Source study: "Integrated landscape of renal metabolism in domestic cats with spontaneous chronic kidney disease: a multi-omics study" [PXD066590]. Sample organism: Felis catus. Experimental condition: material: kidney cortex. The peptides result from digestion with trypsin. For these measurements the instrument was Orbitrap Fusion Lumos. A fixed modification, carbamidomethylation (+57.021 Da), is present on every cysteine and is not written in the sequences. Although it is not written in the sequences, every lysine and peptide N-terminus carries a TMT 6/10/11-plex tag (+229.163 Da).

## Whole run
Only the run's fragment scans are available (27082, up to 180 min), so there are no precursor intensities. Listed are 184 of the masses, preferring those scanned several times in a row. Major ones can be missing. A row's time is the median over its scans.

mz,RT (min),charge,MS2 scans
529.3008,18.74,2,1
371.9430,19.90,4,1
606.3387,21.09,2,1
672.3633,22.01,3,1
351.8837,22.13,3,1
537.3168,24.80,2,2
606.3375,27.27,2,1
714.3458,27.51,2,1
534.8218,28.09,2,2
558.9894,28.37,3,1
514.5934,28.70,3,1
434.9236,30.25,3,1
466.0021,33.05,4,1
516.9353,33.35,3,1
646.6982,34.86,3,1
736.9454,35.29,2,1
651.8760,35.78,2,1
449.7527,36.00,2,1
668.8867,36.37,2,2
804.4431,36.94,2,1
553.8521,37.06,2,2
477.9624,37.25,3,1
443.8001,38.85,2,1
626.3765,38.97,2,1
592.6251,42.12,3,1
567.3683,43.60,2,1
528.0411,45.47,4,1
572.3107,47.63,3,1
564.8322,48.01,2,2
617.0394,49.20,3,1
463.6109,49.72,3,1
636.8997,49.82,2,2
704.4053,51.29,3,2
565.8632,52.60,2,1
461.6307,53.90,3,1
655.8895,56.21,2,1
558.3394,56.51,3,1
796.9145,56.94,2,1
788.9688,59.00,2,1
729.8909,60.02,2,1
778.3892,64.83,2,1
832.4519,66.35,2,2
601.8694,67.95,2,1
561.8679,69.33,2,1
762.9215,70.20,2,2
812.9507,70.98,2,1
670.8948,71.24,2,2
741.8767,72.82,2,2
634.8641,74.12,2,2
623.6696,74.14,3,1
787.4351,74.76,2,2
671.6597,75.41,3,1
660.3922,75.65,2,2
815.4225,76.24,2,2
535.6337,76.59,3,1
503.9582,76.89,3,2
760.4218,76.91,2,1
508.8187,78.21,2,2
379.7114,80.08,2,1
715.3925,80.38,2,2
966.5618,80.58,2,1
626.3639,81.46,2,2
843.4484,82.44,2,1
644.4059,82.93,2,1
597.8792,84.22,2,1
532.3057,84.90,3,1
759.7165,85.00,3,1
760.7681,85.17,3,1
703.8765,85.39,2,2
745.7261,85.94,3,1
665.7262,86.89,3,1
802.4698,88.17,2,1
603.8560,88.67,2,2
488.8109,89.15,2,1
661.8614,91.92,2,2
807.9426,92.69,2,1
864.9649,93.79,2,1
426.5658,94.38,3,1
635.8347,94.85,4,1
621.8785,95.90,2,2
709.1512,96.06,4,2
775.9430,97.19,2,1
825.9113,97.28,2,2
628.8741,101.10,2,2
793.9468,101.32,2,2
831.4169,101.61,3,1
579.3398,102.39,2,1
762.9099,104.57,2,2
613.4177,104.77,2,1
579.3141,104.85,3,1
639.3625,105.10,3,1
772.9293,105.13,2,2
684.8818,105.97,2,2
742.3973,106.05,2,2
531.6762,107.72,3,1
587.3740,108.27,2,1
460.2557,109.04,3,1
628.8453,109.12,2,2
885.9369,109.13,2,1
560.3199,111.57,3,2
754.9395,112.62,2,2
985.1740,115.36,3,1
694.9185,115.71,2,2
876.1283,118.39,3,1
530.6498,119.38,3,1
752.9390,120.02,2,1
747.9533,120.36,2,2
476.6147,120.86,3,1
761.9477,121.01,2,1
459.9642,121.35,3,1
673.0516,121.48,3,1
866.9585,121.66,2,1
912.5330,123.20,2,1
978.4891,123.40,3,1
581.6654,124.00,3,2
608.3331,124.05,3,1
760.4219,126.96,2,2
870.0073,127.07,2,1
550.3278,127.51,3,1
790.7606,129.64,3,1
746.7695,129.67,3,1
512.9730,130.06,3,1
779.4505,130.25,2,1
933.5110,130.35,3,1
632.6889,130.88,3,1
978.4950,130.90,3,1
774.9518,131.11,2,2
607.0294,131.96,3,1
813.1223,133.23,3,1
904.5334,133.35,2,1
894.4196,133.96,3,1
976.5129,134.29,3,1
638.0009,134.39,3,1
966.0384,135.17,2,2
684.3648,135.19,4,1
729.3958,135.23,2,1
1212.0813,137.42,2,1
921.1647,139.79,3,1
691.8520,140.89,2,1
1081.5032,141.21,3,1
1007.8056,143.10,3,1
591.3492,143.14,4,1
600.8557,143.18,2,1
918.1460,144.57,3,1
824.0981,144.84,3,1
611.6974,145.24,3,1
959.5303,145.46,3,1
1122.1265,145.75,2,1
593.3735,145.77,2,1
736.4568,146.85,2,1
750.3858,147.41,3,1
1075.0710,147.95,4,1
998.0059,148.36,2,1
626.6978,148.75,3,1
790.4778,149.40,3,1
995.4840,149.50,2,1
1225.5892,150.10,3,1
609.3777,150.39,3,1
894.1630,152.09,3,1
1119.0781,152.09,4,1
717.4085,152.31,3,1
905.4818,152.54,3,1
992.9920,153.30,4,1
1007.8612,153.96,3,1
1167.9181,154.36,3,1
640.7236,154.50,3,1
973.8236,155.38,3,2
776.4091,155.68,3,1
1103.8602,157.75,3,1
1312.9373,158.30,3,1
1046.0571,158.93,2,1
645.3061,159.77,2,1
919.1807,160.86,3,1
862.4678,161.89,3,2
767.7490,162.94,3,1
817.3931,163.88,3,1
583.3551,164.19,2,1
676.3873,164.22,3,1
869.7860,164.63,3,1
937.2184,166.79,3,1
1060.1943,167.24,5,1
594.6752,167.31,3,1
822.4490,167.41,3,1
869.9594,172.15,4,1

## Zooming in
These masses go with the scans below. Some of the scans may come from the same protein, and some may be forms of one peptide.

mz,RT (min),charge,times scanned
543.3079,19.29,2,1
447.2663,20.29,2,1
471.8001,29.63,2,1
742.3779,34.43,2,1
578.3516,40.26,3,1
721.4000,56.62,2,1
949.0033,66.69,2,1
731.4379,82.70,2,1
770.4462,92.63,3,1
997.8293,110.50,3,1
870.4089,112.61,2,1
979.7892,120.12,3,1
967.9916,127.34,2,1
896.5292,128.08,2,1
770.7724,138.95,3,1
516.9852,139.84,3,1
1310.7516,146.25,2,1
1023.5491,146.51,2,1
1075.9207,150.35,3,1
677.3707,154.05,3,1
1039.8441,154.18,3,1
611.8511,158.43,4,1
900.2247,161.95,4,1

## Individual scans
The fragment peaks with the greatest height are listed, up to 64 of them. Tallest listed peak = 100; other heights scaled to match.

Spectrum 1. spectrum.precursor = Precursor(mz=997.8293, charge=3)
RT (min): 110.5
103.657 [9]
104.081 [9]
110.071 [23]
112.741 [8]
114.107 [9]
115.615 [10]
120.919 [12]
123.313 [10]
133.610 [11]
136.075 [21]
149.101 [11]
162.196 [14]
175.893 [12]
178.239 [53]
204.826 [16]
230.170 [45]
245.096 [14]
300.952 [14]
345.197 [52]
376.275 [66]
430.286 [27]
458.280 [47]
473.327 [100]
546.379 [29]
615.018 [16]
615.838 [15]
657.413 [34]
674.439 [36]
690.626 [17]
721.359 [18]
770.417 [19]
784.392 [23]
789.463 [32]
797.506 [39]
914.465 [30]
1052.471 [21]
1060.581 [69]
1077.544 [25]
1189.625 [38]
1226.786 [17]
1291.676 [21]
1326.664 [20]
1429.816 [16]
Assignments:
- 110.071: immonium H
- 136.075: immonium Y
- 230.170: cleaved tag
- 345.197: b1
- 376.275: y1
- 430.286: a2
- 458.280: b2
- 546.379: y3
- 657.413: y4-NH3
- 674.439: y4
- 721.359: y11 2+
- 770.417: b5
- 789.463: y5
- 914.465: b7
- 1052.471: b17 2+
- 1060.581: y8
- 1077.544: b8
- 1189.625: y9
- 1291.676: b10
- 1326.664: y10
Peptide: DLPSQGSYTLMQDHEGDVDQGLK
Confidence: very high
Source protein: Microtubule-associated protein (MAPT, A0ABI7XG37)

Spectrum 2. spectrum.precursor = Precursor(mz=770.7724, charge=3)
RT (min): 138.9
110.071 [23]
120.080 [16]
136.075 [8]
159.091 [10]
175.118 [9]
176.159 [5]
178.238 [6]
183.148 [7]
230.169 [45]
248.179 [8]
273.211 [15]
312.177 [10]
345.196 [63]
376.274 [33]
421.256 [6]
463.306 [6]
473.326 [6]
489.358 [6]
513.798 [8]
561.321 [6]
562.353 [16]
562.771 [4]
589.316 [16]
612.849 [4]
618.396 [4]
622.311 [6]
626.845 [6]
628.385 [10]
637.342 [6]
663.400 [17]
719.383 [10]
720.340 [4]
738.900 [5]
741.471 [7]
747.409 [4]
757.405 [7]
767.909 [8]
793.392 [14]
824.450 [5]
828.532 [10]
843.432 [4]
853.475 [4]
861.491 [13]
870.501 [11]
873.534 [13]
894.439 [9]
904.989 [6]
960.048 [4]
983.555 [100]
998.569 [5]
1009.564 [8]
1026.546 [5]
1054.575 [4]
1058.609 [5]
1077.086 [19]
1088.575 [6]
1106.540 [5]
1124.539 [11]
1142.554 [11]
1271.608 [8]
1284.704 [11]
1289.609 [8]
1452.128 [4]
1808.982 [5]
Assignments:
- 120.080: immonium F
- 159.091: immonium W
- 230.169: cleaved tag
- 345.196: b1
- 376.274: y1
- 513.798: b7 2+
- 561.321: a3
- 562.353: y2
- 589.316: b3
- 626.845: b9 2+
- 663.400: y3
- 719.383: b11 2+
- 757.405: b5
- 767.909: b12 2+
- 824.450: b13 2+
- 861.491: y13 2+
- 873.534: y5
- 983.555: y15 2+
- 1009.564: b7-NH3
- 1058.609: y7
- 1284.704: y9
Peptide: DPFPALRPEANPLTWK
Confidence: very high
Source protein: Saccharopine dehydrogenase (NAD(+), L-glutamate-forming) (AASS, A0ABI7W0N0)

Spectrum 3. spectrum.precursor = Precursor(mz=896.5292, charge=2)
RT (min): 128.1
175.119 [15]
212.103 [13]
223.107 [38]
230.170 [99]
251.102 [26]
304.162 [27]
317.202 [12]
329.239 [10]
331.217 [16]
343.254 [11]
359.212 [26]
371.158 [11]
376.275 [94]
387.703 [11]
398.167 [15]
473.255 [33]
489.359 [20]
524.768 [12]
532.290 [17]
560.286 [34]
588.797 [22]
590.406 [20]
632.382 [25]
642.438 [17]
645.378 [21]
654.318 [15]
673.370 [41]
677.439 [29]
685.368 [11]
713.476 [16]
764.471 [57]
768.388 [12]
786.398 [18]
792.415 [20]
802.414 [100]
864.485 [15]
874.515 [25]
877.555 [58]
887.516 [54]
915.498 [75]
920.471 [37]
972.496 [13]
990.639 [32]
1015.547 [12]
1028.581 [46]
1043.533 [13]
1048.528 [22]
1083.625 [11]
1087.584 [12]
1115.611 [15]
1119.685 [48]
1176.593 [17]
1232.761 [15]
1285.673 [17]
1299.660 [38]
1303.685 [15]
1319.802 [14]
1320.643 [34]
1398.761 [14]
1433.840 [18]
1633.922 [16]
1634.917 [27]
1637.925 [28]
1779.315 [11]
Assignments:
- 230.170: cleaved tag
- 331.217: a1
- 359.212: b1
- 376.275: y1
- 473.255: b2
- 489.359: y2
- 532.290: a3
- 560.286: b3
- 590.406: y3
- 645.378: a4
- 673.370: b4
- 677.439: y4
- 764.471: y5
- 802.414: b5
- 877.555: y6
- 887.516: prec-H2O 2+
- 915.498: b6
- 990.639: y7
- 1028.581: b7
- 1115.611: b8
- 1119.685: y8
- 1232.761: y9
- 1285.673: b10-H2O
- 1303.685: b10
- 1319.802: y10
- 1398.761: b11-H2O
- 1433.840: y11
Peptide: ENSIEILSSTIK
Confidence: very high
Source protein: CXXC motif containing zinc binding protein (CZIB, A0ABI7ZFX6)

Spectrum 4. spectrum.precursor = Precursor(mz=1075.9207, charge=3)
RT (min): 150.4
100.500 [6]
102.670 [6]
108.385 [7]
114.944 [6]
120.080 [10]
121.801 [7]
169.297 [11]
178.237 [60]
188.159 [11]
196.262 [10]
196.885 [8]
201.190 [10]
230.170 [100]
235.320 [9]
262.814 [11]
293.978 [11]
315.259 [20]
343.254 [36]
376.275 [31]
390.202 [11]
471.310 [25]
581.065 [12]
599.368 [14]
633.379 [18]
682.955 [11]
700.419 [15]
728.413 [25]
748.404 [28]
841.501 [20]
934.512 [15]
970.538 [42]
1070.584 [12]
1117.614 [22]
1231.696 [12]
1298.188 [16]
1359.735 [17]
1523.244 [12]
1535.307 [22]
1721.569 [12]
Assignments:
- 120.080: immonium F
- 230.170: cleaved tag
- 315.259: a1
- 343.254: b1
- 376.275: y1
- 390.202: int. LEF
- 471.310: b2
- 599.368: b3
- 633.379: y3
- 700.419: a4
- 728.413: b4
- 748.404: y4
- 841.501: b5
- 970.538: b6
- 1117.614: b7
- 1359.735: b9
Peptide: LQQELEFLEVQEEYIKDEQK
Confidence: very high
Source protein: AAA+ ATPase domain-containing protein (PSMC4, A0ABI8AID0)

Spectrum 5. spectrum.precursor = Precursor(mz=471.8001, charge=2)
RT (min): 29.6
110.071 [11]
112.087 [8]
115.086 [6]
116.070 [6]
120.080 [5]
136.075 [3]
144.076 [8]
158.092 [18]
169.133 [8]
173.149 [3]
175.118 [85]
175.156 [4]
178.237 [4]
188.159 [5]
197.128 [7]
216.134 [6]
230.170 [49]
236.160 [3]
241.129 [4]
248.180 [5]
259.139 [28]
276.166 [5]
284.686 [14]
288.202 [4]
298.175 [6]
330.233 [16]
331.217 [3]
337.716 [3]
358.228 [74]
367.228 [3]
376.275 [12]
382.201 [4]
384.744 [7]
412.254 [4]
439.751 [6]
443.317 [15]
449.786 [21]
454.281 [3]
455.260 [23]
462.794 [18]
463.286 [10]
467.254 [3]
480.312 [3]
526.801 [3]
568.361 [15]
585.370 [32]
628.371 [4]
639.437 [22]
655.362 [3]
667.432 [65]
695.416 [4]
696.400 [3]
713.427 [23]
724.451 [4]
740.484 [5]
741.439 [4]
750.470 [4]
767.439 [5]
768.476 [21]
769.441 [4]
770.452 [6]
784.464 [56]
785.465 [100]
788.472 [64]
Assignments: no ion series assigned
Peptide: unidentified

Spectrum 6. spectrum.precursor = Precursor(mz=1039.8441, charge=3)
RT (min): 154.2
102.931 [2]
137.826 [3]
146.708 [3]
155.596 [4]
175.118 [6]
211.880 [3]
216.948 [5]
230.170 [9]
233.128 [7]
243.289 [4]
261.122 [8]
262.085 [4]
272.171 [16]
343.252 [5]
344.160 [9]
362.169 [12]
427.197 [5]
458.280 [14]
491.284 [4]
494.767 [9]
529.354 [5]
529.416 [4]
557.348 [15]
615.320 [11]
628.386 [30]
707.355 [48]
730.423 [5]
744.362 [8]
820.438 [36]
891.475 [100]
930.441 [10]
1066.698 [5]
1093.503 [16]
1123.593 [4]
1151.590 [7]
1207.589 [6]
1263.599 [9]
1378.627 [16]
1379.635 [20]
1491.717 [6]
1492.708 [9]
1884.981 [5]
Assignments:
- 175.118: y1
- 230.170: cleaved tag
- 233.128: int. PY-CO
- 261.122: int. PY
- 262.085: int. TC
- 272.171: y2
- 344.160: int. PYT-H2O
- 362.169: int. PYT
- 491.284: b2
- 615.320: y5
- 707.355: b4
- 744.362: y6
- 820.438: b5
- 891.475: b6
- 930.441: y7
- 1093.503: y8
- 1123.593: a8
- 1151.590: b8
- 1263.599: y10
- 1378.627: y11
- 1379.635: y11 M+1
- 1491.717: y12
- 1492.708: y12 M+1
Peptide: FNTDIAPYTTCLIN[Deamidated]GIYWEQNTPR
Confidence: low
Source protein: Saccharopine dehydrogenase (NAD(+), L-glutamate-forming) (AASS, A0ABI7W0N0), if the peptide is right

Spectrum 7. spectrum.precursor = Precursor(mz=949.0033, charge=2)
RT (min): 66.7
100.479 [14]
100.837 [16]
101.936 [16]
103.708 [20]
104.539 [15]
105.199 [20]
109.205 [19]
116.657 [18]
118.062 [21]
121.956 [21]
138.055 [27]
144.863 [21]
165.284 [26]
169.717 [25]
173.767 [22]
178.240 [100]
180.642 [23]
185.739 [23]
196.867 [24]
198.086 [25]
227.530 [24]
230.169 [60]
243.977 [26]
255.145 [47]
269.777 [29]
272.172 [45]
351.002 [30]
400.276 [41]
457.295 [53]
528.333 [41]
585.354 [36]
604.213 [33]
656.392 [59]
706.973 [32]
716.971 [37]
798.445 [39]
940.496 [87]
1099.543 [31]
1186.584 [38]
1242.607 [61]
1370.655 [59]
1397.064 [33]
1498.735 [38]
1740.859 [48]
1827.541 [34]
Assignments:
- 230.169: cleaved tag
- 255.145: y2-NH3
- 272.172: y2
- 400.276: b2
- 457.295: b3
- 528.333: b4
- 585.354: b5
- 656.392: b6
- 798.445: y8
- 940.496: prec-NH3 2+
- 1099.543: b11
- 1186.584: b12
Peptide: GLGAGAGAGEESPAASLPR
Confidence: high
Source protein: Cytochrome b5 heme-binding domain-containing protein (PGRMC2, A0ABI7XCH6)

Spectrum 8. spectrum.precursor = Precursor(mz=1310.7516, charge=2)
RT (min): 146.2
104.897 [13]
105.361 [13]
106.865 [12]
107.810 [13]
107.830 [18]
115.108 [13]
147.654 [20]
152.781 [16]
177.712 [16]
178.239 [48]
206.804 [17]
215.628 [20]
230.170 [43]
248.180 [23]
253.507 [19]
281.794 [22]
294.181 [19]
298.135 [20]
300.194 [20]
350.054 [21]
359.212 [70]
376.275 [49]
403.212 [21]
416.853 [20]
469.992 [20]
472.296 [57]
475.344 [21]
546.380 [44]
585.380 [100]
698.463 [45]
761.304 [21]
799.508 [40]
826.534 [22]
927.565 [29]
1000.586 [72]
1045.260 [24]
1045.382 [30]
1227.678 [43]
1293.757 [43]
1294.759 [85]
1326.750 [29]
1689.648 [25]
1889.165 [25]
Assignments:
- 230.170: cleaved tag
- 294.181: int. VPP
- 359.212: b1
- 376.275: y1
- 472.296: b2
- 475.344: y2
- 546.380: y3
- 585.380: b3
- 698.463: b4
- 799.508: b5
- 927.565: b7
- 1000.586: y7
- 1227.678: b10
- 1293.757: y10
- 1294.759: y10 M+1
- 1326.750: b11
Peptide: EIIITAGGENVPPVPIEDAVK at M+1
Confidence: very high
Source protein: Long-chain-fatty-acid--CoA ligase ACSBG1 (ACSBG1, A0ABI7Z3X1)

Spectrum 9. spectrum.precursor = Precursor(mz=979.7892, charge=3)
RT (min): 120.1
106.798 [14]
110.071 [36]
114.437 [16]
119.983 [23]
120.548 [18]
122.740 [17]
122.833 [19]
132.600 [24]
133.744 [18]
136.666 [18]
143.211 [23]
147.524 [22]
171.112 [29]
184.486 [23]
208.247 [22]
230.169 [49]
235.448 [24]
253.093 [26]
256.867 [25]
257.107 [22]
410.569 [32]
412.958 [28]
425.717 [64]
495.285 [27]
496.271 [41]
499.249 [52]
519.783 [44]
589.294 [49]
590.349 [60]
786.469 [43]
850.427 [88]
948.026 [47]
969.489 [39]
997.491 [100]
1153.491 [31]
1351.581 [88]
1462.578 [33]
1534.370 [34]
Assignments:
- 110.071: immonium H
- 230.169: cleaved tag
- 425.717: b5 2+
- 496.271: b2
- 499.249: b6 2+
- 589.294: b8-H2O 2+
- 850.427: b5
- 997.491: b6
- 1153.491: y9
- 1351.581: y11
Peptide: HQ[Deamidated]PQEFPTYVEPTNDEICEAFR
Confidence: low
Alternative assignments: HQPQ[Deamidated]EFPTYVEPTNDEICEAFR (very low)
Source protein: Vitamin D-binding protein (GC, A0ABI7XRM3), if the peptide is right

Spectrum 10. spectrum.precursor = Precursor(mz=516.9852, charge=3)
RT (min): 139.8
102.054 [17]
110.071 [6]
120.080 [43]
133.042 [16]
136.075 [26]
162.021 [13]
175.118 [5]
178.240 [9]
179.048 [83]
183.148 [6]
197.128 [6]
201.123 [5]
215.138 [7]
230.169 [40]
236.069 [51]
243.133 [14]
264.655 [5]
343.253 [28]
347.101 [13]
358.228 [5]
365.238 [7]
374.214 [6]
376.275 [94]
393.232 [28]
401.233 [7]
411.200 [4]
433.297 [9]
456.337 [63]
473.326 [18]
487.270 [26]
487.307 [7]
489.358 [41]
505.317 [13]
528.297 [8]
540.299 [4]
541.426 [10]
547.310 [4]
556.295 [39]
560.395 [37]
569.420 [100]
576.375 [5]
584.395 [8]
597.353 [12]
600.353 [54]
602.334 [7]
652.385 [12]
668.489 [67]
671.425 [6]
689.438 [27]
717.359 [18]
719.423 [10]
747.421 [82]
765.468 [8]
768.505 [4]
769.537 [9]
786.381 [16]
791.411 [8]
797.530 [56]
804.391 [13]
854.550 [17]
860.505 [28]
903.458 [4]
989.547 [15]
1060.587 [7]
Assignments:
- 102.054: immonium E
- 120.080: immonium F
- 230.169: cleaved tag
- 358.228: b1
- 376.275: y1
- 487.270: b2
- 489.358: y2
- 560.395: y3
- 600.353: b3
- 671.425: y4-H2O
- 689.438: y4
- 719.423: a4
- 747.421: b4
- 860.505: b5
- 989.547: b6
- 1060.587: b7
Peptide: QELFLEALK
Confidence: very high
Source protein: IgG receptor FcRn large subunit p51 (FCGRT, A0ABI7ZP68)

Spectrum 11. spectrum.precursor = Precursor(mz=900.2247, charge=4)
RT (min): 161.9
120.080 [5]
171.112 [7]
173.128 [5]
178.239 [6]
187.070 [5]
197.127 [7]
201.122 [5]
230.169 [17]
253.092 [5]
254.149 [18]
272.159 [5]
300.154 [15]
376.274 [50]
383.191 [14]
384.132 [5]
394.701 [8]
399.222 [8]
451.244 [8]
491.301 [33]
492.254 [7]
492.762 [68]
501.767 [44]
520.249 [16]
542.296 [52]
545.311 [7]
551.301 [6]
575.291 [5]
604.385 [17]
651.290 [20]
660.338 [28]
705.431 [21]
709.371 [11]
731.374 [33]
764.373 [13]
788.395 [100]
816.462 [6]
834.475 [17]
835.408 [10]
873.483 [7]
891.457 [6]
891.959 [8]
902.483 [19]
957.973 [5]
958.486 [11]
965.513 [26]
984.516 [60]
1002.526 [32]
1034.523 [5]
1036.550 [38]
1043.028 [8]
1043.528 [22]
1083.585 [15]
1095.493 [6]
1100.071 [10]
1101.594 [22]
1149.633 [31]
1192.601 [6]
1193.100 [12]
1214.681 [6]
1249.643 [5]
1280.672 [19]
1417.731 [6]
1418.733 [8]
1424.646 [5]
Assignments:
- 171.112: int. GI
- 173.128: int. TV-CO
- 187.070: int. DA
- 201.122: int. TV
- 230.169: cleaved tag
- 253.092: int. DH
- 254.149: int. GIT-H2O
- 272.159: int. GIT
- 300.154: int. IGE
- 376.274: y1
- 383.191: int. GLDP
- 384.132: int. DHM
- 399.222: int. VIGE
- 491.301: y2
- 520.249: int. PGLDH
- 545.311: b3
- 604.385: y3
- 651.290: int. PGLDHM
- 660.338: b4
- 705.431: y4
- 709.371: y10 2+
- 731.374: b5
- 788.395: b6
- 816.462: y5-H2O
- 834.475: y5
- 891.457: y14-H2O 2+
- 891.959: y14-H2O 2+ M+1
- 957.973: y15 2+
- 965.513: y6
- 984.516: b8-H2O
- 1002.526: b8
- 1034.523: y17-NH3 2+
- 1036.550: y7
- 1043.028: y17 2+
- 1083.585: b9-H2O
- 1101.594: b9
- 1149.633: y8
- 1192.601: y20 2+
- 1193.100: y20 2+ M+1
- 1214.681: b10
- 1280.672: y9
- 1417.731: y10
- 1418.733: y10 M+1
Peptide: SVEDAGITVIGELGLDPGLDHMLAMETIDK
Confidence: very high
Source protein: Saccharopine dehydrogenase (NAD(+), L-glutamate-forming) (AASS, A0ABI7W0N0)

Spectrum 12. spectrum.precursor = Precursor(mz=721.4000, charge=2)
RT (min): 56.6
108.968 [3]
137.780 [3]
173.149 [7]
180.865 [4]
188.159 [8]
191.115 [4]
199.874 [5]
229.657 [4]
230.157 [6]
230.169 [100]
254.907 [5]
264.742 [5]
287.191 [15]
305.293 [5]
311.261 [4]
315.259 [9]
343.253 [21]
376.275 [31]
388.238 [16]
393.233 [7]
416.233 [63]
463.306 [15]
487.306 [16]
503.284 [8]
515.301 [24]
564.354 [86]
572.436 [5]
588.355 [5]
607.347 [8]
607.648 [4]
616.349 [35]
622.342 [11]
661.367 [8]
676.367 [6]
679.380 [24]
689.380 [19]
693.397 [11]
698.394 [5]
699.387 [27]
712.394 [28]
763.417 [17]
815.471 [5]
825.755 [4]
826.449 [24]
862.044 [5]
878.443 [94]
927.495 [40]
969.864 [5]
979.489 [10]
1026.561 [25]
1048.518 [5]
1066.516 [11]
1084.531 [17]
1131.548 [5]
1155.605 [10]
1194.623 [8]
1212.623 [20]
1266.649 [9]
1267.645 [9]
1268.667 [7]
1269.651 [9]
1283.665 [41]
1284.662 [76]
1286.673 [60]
Assignments:
- 230.169: cleaved tag
- 287.191: b1
- 376.275: y1
- 388.238: a2
- 416.233: b2
- 463.306: y2
- 487.306: a3
- 515.301: b3
- 564.354: y3
- 588.355: a4
- 616.349: b4
- 661.367: y4-H2O
- 679.380: y4
- 712.394: prec-H2O 2+
- 763.417: b5
- 826.449: y5
- 878.443: b6
- 927.495: y6
- 979.489: b7
- 1026.561: y7
- 1048.518: b8-H2O
- 1066.516: b8
- 1155.605: y8
Peptide: GEVTFDTSK
Confidence: very high
Source protein: GDP-L-fucose synthase (GFUS, A0ABI7VUK0)

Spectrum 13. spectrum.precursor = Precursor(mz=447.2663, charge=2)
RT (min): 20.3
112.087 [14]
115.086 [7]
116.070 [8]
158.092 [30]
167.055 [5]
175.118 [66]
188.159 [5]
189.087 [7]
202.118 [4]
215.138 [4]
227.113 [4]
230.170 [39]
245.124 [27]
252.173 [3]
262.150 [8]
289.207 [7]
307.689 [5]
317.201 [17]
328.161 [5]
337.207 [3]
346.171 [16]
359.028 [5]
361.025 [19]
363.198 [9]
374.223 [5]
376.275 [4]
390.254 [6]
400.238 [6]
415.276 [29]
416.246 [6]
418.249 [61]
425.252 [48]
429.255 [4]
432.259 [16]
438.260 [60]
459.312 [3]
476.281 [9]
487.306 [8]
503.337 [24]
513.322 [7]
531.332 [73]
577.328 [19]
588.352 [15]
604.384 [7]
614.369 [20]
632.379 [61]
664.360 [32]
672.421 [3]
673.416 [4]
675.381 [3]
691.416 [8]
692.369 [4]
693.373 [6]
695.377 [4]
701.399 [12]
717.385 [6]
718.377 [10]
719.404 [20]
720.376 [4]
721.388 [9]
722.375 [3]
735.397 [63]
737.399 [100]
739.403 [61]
Assignments: no ion series assigned
Peptide: none found

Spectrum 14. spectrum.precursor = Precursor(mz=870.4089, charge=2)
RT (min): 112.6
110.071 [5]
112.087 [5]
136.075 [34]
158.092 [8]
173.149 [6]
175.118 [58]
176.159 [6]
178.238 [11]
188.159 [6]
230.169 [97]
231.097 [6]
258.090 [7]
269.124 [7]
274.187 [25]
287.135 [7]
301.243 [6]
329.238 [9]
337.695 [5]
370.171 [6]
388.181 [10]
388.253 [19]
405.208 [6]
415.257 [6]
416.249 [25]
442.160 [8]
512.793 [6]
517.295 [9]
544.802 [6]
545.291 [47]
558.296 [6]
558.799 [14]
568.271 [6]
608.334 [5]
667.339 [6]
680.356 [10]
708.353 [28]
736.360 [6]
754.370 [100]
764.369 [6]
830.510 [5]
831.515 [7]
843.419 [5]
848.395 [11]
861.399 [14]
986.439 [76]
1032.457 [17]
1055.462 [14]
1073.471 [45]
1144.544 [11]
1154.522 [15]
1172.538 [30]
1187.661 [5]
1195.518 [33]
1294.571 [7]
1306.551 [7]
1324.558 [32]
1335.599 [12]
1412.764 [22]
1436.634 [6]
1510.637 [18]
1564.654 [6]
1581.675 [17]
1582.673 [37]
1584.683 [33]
Assignments:
- 112.087: immonium R-NH3
- 136.075: immonium Y
- 158.092: y1-NH3
- 175.118: y1
- 230.169: cleaved tag
- 231.097: int. TE
- 287.135: y2-NH3
- 388.181: y3-NH3
- 388.253: a1
- 405.208: y3
- 416.249: b1
- 442.160: int. YYD
- 517.295: a2
- 545.291: b2
- 568.271: y4
- 667.339: y5
- 680.356: a3
- 708.353: b3
- 736.360: y6-H2O
- 754.370: y6
- 861.399: prec-H2O 2+
- 986.439: b5
- 1032.457: y8
- 1055.462: b6-H2O
- 1073.471: b6
- 1144.544: a7
- 1154.522: b7-H2O
- 1172.538: b7
- 1195.518: y9
- 1306.551: y10-H2O
- 1324.558: y10
- 1335.599: b8
- 1436.634: b9
Peptide: WEYYDSVYTER
Confidence: very high
Source protein: Dipeptidyl peptidase 4 (DPP4, Q9N2I7)

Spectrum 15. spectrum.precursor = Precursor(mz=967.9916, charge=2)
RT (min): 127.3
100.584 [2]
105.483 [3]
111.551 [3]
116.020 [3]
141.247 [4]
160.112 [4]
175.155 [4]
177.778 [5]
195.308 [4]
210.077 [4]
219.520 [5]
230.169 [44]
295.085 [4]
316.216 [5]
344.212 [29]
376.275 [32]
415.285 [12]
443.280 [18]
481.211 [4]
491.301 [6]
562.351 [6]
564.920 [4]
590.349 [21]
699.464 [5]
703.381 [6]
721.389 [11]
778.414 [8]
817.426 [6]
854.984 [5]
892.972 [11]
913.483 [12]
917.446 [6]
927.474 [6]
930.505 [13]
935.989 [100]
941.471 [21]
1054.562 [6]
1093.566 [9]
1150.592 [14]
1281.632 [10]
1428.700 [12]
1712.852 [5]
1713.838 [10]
Assignments:
- 230.169: cleaved tag
- 316.216: a1
- 344.212: b1
- 376.275: y1
- 415.285: a2
- 443.280: b2
- 491.301: y2
- 562.351: a3
- 590.349: b3
- 703.381: b4-H2O
- 721.389: b4
- 778.414: b5
- 817.426: y5-CH4SO
- 913.483: a6
- 930.505: y6-CH4SO
- 935.989: prec-CH4SO 2+
- 941.471: b6
- 1054.562: b7
- 1093.566: y7-CH4SO
- 1150.592: b8-H2O
- 1281.632: y9-CH4SO
- 1428.700: y10-CH4SO
Peptide: NVFMGYLNM[Oxidation]EDK
Confidence: very high
Source protein: Long-chain-fatty-acid--CoA ligase ACSBG1 (ACSBG1, A0ABI7Z3X1)

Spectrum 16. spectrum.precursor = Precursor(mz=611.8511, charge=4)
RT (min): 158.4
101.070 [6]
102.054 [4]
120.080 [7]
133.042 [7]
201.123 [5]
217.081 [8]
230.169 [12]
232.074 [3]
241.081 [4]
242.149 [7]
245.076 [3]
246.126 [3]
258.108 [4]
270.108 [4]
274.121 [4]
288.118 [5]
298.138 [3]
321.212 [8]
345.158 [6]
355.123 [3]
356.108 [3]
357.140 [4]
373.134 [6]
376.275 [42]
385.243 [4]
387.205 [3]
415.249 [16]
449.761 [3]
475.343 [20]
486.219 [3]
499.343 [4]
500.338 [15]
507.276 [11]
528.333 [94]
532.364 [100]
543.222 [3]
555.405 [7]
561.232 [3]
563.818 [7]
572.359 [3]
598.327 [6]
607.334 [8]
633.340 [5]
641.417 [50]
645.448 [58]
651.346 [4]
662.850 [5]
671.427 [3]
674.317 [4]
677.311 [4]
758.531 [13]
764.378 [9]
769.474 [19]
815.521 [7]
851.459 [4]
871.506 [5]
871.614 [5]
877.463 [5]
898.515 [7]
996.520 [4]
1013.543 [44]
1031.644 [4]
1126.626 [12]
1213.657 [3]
Assignments:
- 101.070: immonium Q
- 102.054: immonium E
- 133.042: immonium C(cam)
- 201.123: int. IS
- 217.081: int. SE
- 230.169: cleaved tag
- 232.074: int. AC
- 242.149: int. LQ
- 245.076: int. ED
- 246.126: int. CL-CO
- 258.108: int. QE
- 270.108: int. SEA-H2O
- 274.121: int. CL
- 288.118: int. SEA
- 345.158: int. ACL
- 355.123: int. QED-H2O
- 373.134: int. QED
- 376.275: y1
- 387.205: int. CLI
- 415.249: b3
- 475.343: y2
- 486.219: int. LQED
- 500.338: a4
- 528.333: b4
- 532.364: y3
- 641.417: b5
- 645.448: y4
- 758.531: y5
- 769.474: b6
- 871.614: y6
- 898.515: b7
- 996.520: b8-NH3
- 1013.543: b8
- 1031.644: y7
- 1126.626: b9
- 1213.657: b10
Peptide: AGGILQEDISEACLILGVK
Confidence: very high
Source protein: Saccharopine dehydrogenase (NAD(+), L-glutamate-forming) (AASS, A0ABI7W0N0)

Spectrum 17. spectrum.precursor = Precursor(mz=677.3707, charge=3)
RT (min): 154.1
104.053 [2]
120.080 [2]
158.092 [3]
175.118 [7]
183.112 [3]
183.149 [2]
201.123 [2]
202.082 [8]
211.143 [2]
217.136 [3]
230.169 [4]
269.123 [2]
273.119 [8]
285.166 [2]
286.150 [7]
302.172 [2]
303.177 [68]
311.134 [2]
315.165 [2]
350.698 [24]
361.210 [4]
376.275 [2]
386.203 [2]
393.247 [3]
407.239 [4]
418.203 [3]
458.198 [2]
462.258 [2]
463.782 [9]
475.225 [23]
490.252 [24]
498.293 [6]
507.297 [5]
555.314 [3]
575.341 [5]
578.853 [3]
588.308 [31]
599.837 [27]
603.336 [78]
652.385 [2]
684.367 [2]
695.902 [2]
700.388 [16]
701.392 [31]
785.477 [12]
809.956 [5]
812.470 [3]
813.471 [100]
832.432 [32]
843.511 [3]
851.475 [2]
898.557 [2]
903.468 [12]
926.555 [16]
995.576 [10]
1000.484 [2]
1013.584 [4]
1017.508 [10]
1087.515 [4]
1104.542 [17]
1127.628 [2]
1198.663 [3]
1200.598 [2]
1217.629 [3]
Assignments:
- 104.053: immonium M
- 158.092: y1-NH3
- 175.118: y1
- 183.112: int. IS-H2O
- 183.149: int. LP-CO
- 201.123: int. IS
- 202.082: int. SN
- 211.143: int. LP
- 230.169: cleaved tag
- 273.119: int. SNA
- 285.166: y2-H2O
- 286.150: y2-NH3
- 303.177: y2
- 315.165: int. ISN
- 361.210: b1
- 386.203: int. ISNA
- 418.203: y3
- 458.198: y4-NH3
- 462.258: a2
- 475.225: y4
- 490.252: b2
- 575.341: a3
- 588.308: y5
- 603.336: b3
- 684.367: y6-NH3
- 700.388: b4
- 701.392: y6
- 785.477: a5
- 813.471: b5
- 832.432: y7
- 898.557: a6
- 903.468: y8
- 926.555: b6
- 995.576: b7-H2O
- 1000.484: y9-NH3
- 1013.584: b7
- 1017.508: y9
- 1087.515: y10-NH3
- 1104.542: y10
- 1127.628: b8
- 1198.663: b9
- 1200.598: y11-NH3
- 1217.629: y11
Peptide: MELPIISNAMLIGDQR
Confidence: very high
Source protein: Long-chain-fatty-acid--CoA ligase ACSBG1 (ACSBG1, A0ABI7Z3X1)

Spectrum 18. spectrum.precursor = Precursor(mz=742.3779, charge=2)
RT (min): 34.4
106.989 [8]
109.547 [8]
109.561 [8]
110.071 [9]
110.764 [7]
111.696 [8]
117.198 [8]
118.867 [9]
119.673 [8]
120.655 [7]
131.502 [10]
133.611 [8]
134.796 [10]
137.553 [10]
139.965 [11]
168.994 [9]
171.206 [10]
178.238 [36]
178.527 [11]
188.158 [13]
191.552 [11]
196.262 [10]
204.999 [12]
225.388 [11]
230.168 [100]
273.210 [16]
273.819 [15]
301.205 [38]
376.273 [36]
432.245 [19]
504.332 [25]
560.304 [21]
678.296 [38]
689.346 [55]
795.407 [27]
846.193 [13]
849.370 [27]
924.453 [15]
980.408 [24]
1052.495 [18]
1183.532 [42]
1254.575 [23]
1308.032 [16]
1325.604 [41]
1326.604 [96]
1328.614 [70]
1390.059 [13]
Assignments:
- 230.168: cleaved tag
- 273.210: a1
- 301.205: b1
- 376.273: y1
- 432.245: b2
- 504.332: y2
- 560.304: b3
- 689.346: b4
- 795.407: y4
- 849.370: b5
- 924.453: y5
- 980.408: b6
- 1052.495: y6
- 1183.532: y7
Peptide: AMQECMQK
Confidence: very high
Source protein: CHCH domain-containing protein (CHCHD4, A0ABI7XBE4)

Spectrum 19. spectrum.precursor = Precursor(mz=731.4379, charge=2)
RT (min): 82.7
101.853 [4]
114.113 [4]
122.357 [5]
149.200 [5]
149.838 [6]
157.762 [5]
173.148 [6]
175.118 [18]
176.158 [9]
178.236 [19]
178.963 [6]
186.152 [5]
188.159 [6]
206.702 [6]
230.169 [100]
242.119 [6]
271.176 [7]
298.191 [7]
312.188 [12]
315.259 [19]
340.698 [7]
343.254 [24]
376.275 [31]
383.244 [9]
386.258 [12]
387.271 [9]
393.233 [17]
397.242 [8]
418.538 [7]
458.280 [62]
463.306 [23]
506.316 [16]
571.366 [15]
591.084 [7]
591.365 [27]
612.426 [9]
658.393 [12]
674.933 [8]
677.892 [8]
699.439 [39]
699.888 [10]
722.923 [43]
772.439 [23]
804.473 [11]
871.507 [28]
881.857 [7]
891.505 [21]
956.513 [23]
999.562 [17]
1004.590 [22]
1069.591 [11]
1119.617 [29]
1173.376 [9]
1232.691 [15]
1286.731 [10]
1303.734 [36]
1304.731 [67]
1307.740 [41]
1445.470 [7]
Assignments:
- 230.169: cleaved tag
- 315.259: a1
- 343.254: b1
- 376.275: y1
- 458.280: b2
- 463.306: y2
- 571.366: b3
- 591.365: y3
- 658.393: b4
- 722.923: prec-NH3 2+
- 772.439: b5
- 804.473: y5
- 871.507: b6
- 891.505: y6
- 999.562: b7
- 1004.590: y7
- 1119.617: y8
Peptide: LDLSNVQSK
Confidence: very high
Source protein: Microtubule-associated protein (MAPT, A0ABI7XG37)

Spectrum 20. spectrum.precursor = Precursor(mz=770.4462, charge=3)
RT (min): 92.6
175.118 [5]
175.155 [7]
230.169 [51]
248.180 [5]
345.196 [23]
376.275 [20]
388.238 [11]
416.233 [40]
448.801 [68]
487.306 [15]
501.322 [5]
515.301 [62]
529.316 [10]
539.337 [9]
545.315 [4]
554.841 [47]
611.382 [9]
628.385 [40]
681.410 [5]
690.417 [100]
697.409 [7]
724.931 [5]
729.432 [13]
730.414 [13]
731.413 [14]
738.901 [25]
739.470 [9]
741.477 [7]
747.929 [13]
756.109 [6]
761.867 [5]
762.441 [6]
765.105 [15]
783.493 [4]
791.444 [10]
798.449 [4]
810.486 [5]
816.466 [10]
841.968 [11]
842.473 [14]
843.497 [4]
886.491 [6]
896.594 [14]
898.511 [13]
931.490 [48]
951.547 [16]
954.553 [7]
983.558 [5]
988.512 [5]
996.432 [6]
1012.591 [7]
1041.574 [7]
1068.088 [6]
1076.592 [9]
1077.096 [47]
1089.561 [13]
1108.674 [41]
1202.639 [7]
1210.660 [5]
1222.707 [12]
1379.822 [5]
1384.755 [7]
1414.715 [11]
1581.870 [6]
Assignments:
- 230.169: cleaved tag
- 345.196: b1
- 376.275: y1
- 388.238: a2
- 416.233: b2
- 448.801: y3 2+
- 487.306: a3
- 515.301: b3
- 539.337: y2
- 554.841: y5 2+
- 611.382: y6 2+
- 628.385: b4
- 681.410: y8-H2O 2+
- 690.417: y8 2+
- 729.432: b5
- 798.449: b6-H2O
- 816.466: b6
- 896.594: y3
- 1108.674: y5
- 1379.822: y8
Peptide: DAVITSNGTLPDKYK
Confidence: very high
Source protein: Saccharopine dehydrogenase (NAD(+), L-glutamate-forming) (AASS, A0ABI7W0N0)

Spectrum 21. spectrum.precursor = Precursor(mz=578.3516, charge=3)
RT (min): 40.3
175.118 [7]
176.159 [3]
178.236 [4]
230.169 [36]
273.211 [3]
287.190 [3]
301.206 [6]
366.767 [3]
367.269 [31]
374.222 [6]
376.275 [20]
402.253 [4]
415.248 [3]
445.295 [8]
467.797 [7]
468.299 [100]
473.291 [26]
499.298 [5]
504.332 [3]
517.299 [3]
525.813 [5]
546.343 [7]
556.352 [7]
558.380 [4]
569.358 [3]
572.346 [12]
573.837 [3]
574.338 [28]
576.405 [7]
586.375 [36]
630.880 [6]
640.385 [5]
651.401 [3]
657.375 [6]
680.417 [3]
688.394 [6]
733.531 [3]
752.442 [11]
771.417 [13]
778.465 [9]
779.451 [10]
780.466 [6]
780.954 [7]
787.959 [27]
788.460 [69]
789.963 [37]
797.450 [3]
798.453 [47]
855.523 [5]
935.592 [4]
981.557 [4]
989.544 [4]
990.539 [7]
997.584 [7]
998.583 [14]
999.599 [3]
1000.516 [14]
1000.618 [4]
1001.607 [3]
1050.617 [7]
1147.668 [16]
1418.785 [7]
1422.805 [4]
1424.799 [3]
Assignments: no ion series assigned
Peptide: not identified

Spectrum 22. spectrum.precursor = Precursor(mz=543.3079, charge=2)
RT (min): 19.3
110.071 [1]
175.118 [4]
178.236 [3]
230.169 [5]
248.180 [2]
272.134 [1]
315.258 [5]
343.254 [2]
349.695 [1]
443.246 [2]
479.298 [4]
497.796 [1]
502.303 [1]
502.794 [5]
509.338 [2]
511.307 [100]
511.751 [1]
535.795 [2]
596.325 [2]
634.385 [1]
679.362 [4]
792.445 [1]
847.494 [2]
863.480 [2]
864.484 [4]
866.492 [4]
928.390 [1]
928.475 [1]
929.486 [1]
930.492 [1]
Assignments:
- 110.071: immonium H
- 175.118: y1
- 230.169: cleaved tag
- 272.134: y2-NH3
- 315.258: a1
- 343.254: b1
- 349.695: b4 2+
- 511.307: prec-CH4SO 2+
- 596.325: y5
- 634.385: b4-CH4SO
- 679.362: y6-CH4SO
- 847.494: b6-CH4SO
Peptide: IM[Oxidation]HAVNR
Confidence: high
Source protein: Dipeptidyl peptidase 4 (DPP4, Q9N2I7)

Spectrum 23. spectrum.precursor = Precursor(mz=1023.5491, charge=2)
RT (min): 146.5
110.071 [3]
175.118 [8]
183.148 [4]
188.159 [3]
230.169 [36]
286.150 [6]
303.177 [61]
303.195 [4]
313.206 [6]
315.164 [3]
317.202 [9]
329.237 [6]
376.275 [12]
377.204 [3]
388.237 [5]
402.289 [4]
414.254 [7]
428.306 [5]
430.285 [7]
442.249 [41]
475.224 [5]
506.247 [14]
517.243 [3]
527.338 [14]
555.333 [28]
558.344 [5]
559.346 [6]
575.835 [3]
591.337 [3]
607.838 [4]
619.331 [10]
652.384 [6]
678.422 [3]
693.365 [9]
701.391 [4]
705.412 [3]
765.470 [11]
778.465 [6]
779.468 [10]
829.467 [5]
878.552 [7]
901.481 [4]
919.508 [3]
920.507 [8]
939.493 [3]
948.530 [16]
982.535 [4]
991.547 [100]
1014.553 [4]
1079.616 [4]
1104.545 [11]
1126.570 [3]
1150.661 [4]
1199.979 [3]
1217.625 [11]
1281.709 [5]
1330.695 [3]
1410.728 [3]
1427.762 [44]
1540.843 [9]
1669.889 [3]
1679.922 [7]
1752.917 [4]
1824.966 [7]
Compared with scan 17, this peptide measures about 15.99 Da heavier. Recurring here: that scan's y1, y2, y4, y6, y10 and y11. Moved by the same mass: that scan's b1 to 377.204, b2 to 506.247, b3 to 619.331, b5 to 829.467.
Assignments:
- 175.118: y1
- 230.169: cleaved tag
- 286.150: y2-NH3
- 303.177: y2
- 315.164: int. ISN
- 377.204: b1
- 442.249: b2-CH4SO
- 475.224: y4
- 506.247: b2
- 555.333: b3-CH4SO
- 591.337: a3
- 619.331: b3
- 652.384: b4-CH4SO
- 701.391: y6
- 765.470: b5-CH4SO
- 829.467: b5
- 878.552: b6-CH4SO
- 991.547: prec-CH4SO 2+
- 1104.545: y10
- 1150.661: b9-CH4SO
- 1217.625: y11
- 1281.709: b10-CH4SO
- 1410.728: y13-NH3
- 1427.762: y13
- 1540.843: y14
- 1669.889: y15
- 1679.922: b14-CH4SO
Peptide: M[Oxidation]ELPIISNAMLIGDQR
Confidence: very high
Source protein: Long-chain-fatty-acid--CoA ligase ACSBG1 (ACSBG1, A0ABI7Z3X1)

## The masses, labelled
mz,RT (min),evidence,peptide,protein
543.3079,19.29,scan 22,IM[Oxidation]HAVNR,DPP4
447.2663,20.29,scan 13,no label,-
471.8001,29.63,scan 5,no label,-
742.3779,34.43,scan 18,AMQECMQK,CHCHD4
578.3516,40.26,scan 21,no label,-
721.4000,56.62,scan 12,GEVTFDTSK,GFUS
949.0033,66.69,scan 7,GLGAGAGAGEESPAASLPR,PGRMC2
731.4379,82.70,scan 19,LDLSNVQSK,MAPT
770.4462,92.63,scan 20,DAVITSNGTLPDKYK,AASS
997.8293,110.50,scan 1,DLPSQGSYTLMQDHEGDVDQGLK,MAPT
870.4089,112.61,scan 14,WEYYDSVYTER,DPP4
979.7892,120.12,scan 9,HQ[Deamidated]PQEFPTYVEPTNDEICEAFR (only a guess),"Vitamin D-binding protein (A0ABI7XRM3), if the peptide is right"
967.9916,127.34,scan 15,NVFMGYLNM[Oxidation]EDK,ACSBG1
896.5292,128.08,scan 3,ENSIEILSSTIK,CZIB
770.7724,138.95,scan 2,DPFPALRPEANPLTWK,AASS
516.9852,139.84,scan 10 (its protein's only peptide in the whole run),QELFLEALK,FCGRT (rests on one peptide)
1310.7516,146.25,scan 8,EIIITAGGENVPPVPIEDAVK at M+1,ACSBG1
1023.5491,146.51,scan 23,M[Oxidation]ELPIISNAMLIGDQR,ACSBG1
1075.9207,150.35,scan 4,LQQELEFLEVQEEYIKDEQK,PSMC4
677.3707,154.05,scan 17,MELPIISNAMLIGDQR,ACSBG1
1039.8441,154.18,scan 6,FNTDIAPYTTCLIN[Deamidated]GIYWEQNTPR (only a guess),"AASS, if the peptide is right"
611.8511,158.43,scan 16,AGGILQEDISEACLILGVK,AASS
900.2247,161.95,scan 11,SVEDAGITVIGELGLDPGLDHMLAMETIDK,AASS

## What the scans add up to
- Scans 1 and 19: 2 peptides of Microtubule-associated protein (MAPT, A0ABI7XG37). These scans cover residues 25-47 and 676-684 of its 835 residues.
- Scans 2, 11, 16 and 20: 4 peptides of Saccharopine dehydrogenase (NAD(+), L-glutamate-forming) (AASS, A0ABI7W0N0). These scans cover residues 148-166, 519-533, 662-691 and 819-834 of its 999 residues. Scan 6 may belong here too.
- Scans 8, 15, 17 and 23: 3 peptides of Long-chain-fatty-acid--CoA ligase ACSBG1 (ACSBG1, A0ABI7Z3X1). These scans cover residues 592-603 and 636-672 of its 792 residues.
- Scans 14 and 22: 2 peptides of Dipeptidyl peptidase 4 (DPP4, Q9N2I7). These scans cover residues 589-595 and 658-668 of its 765 residues.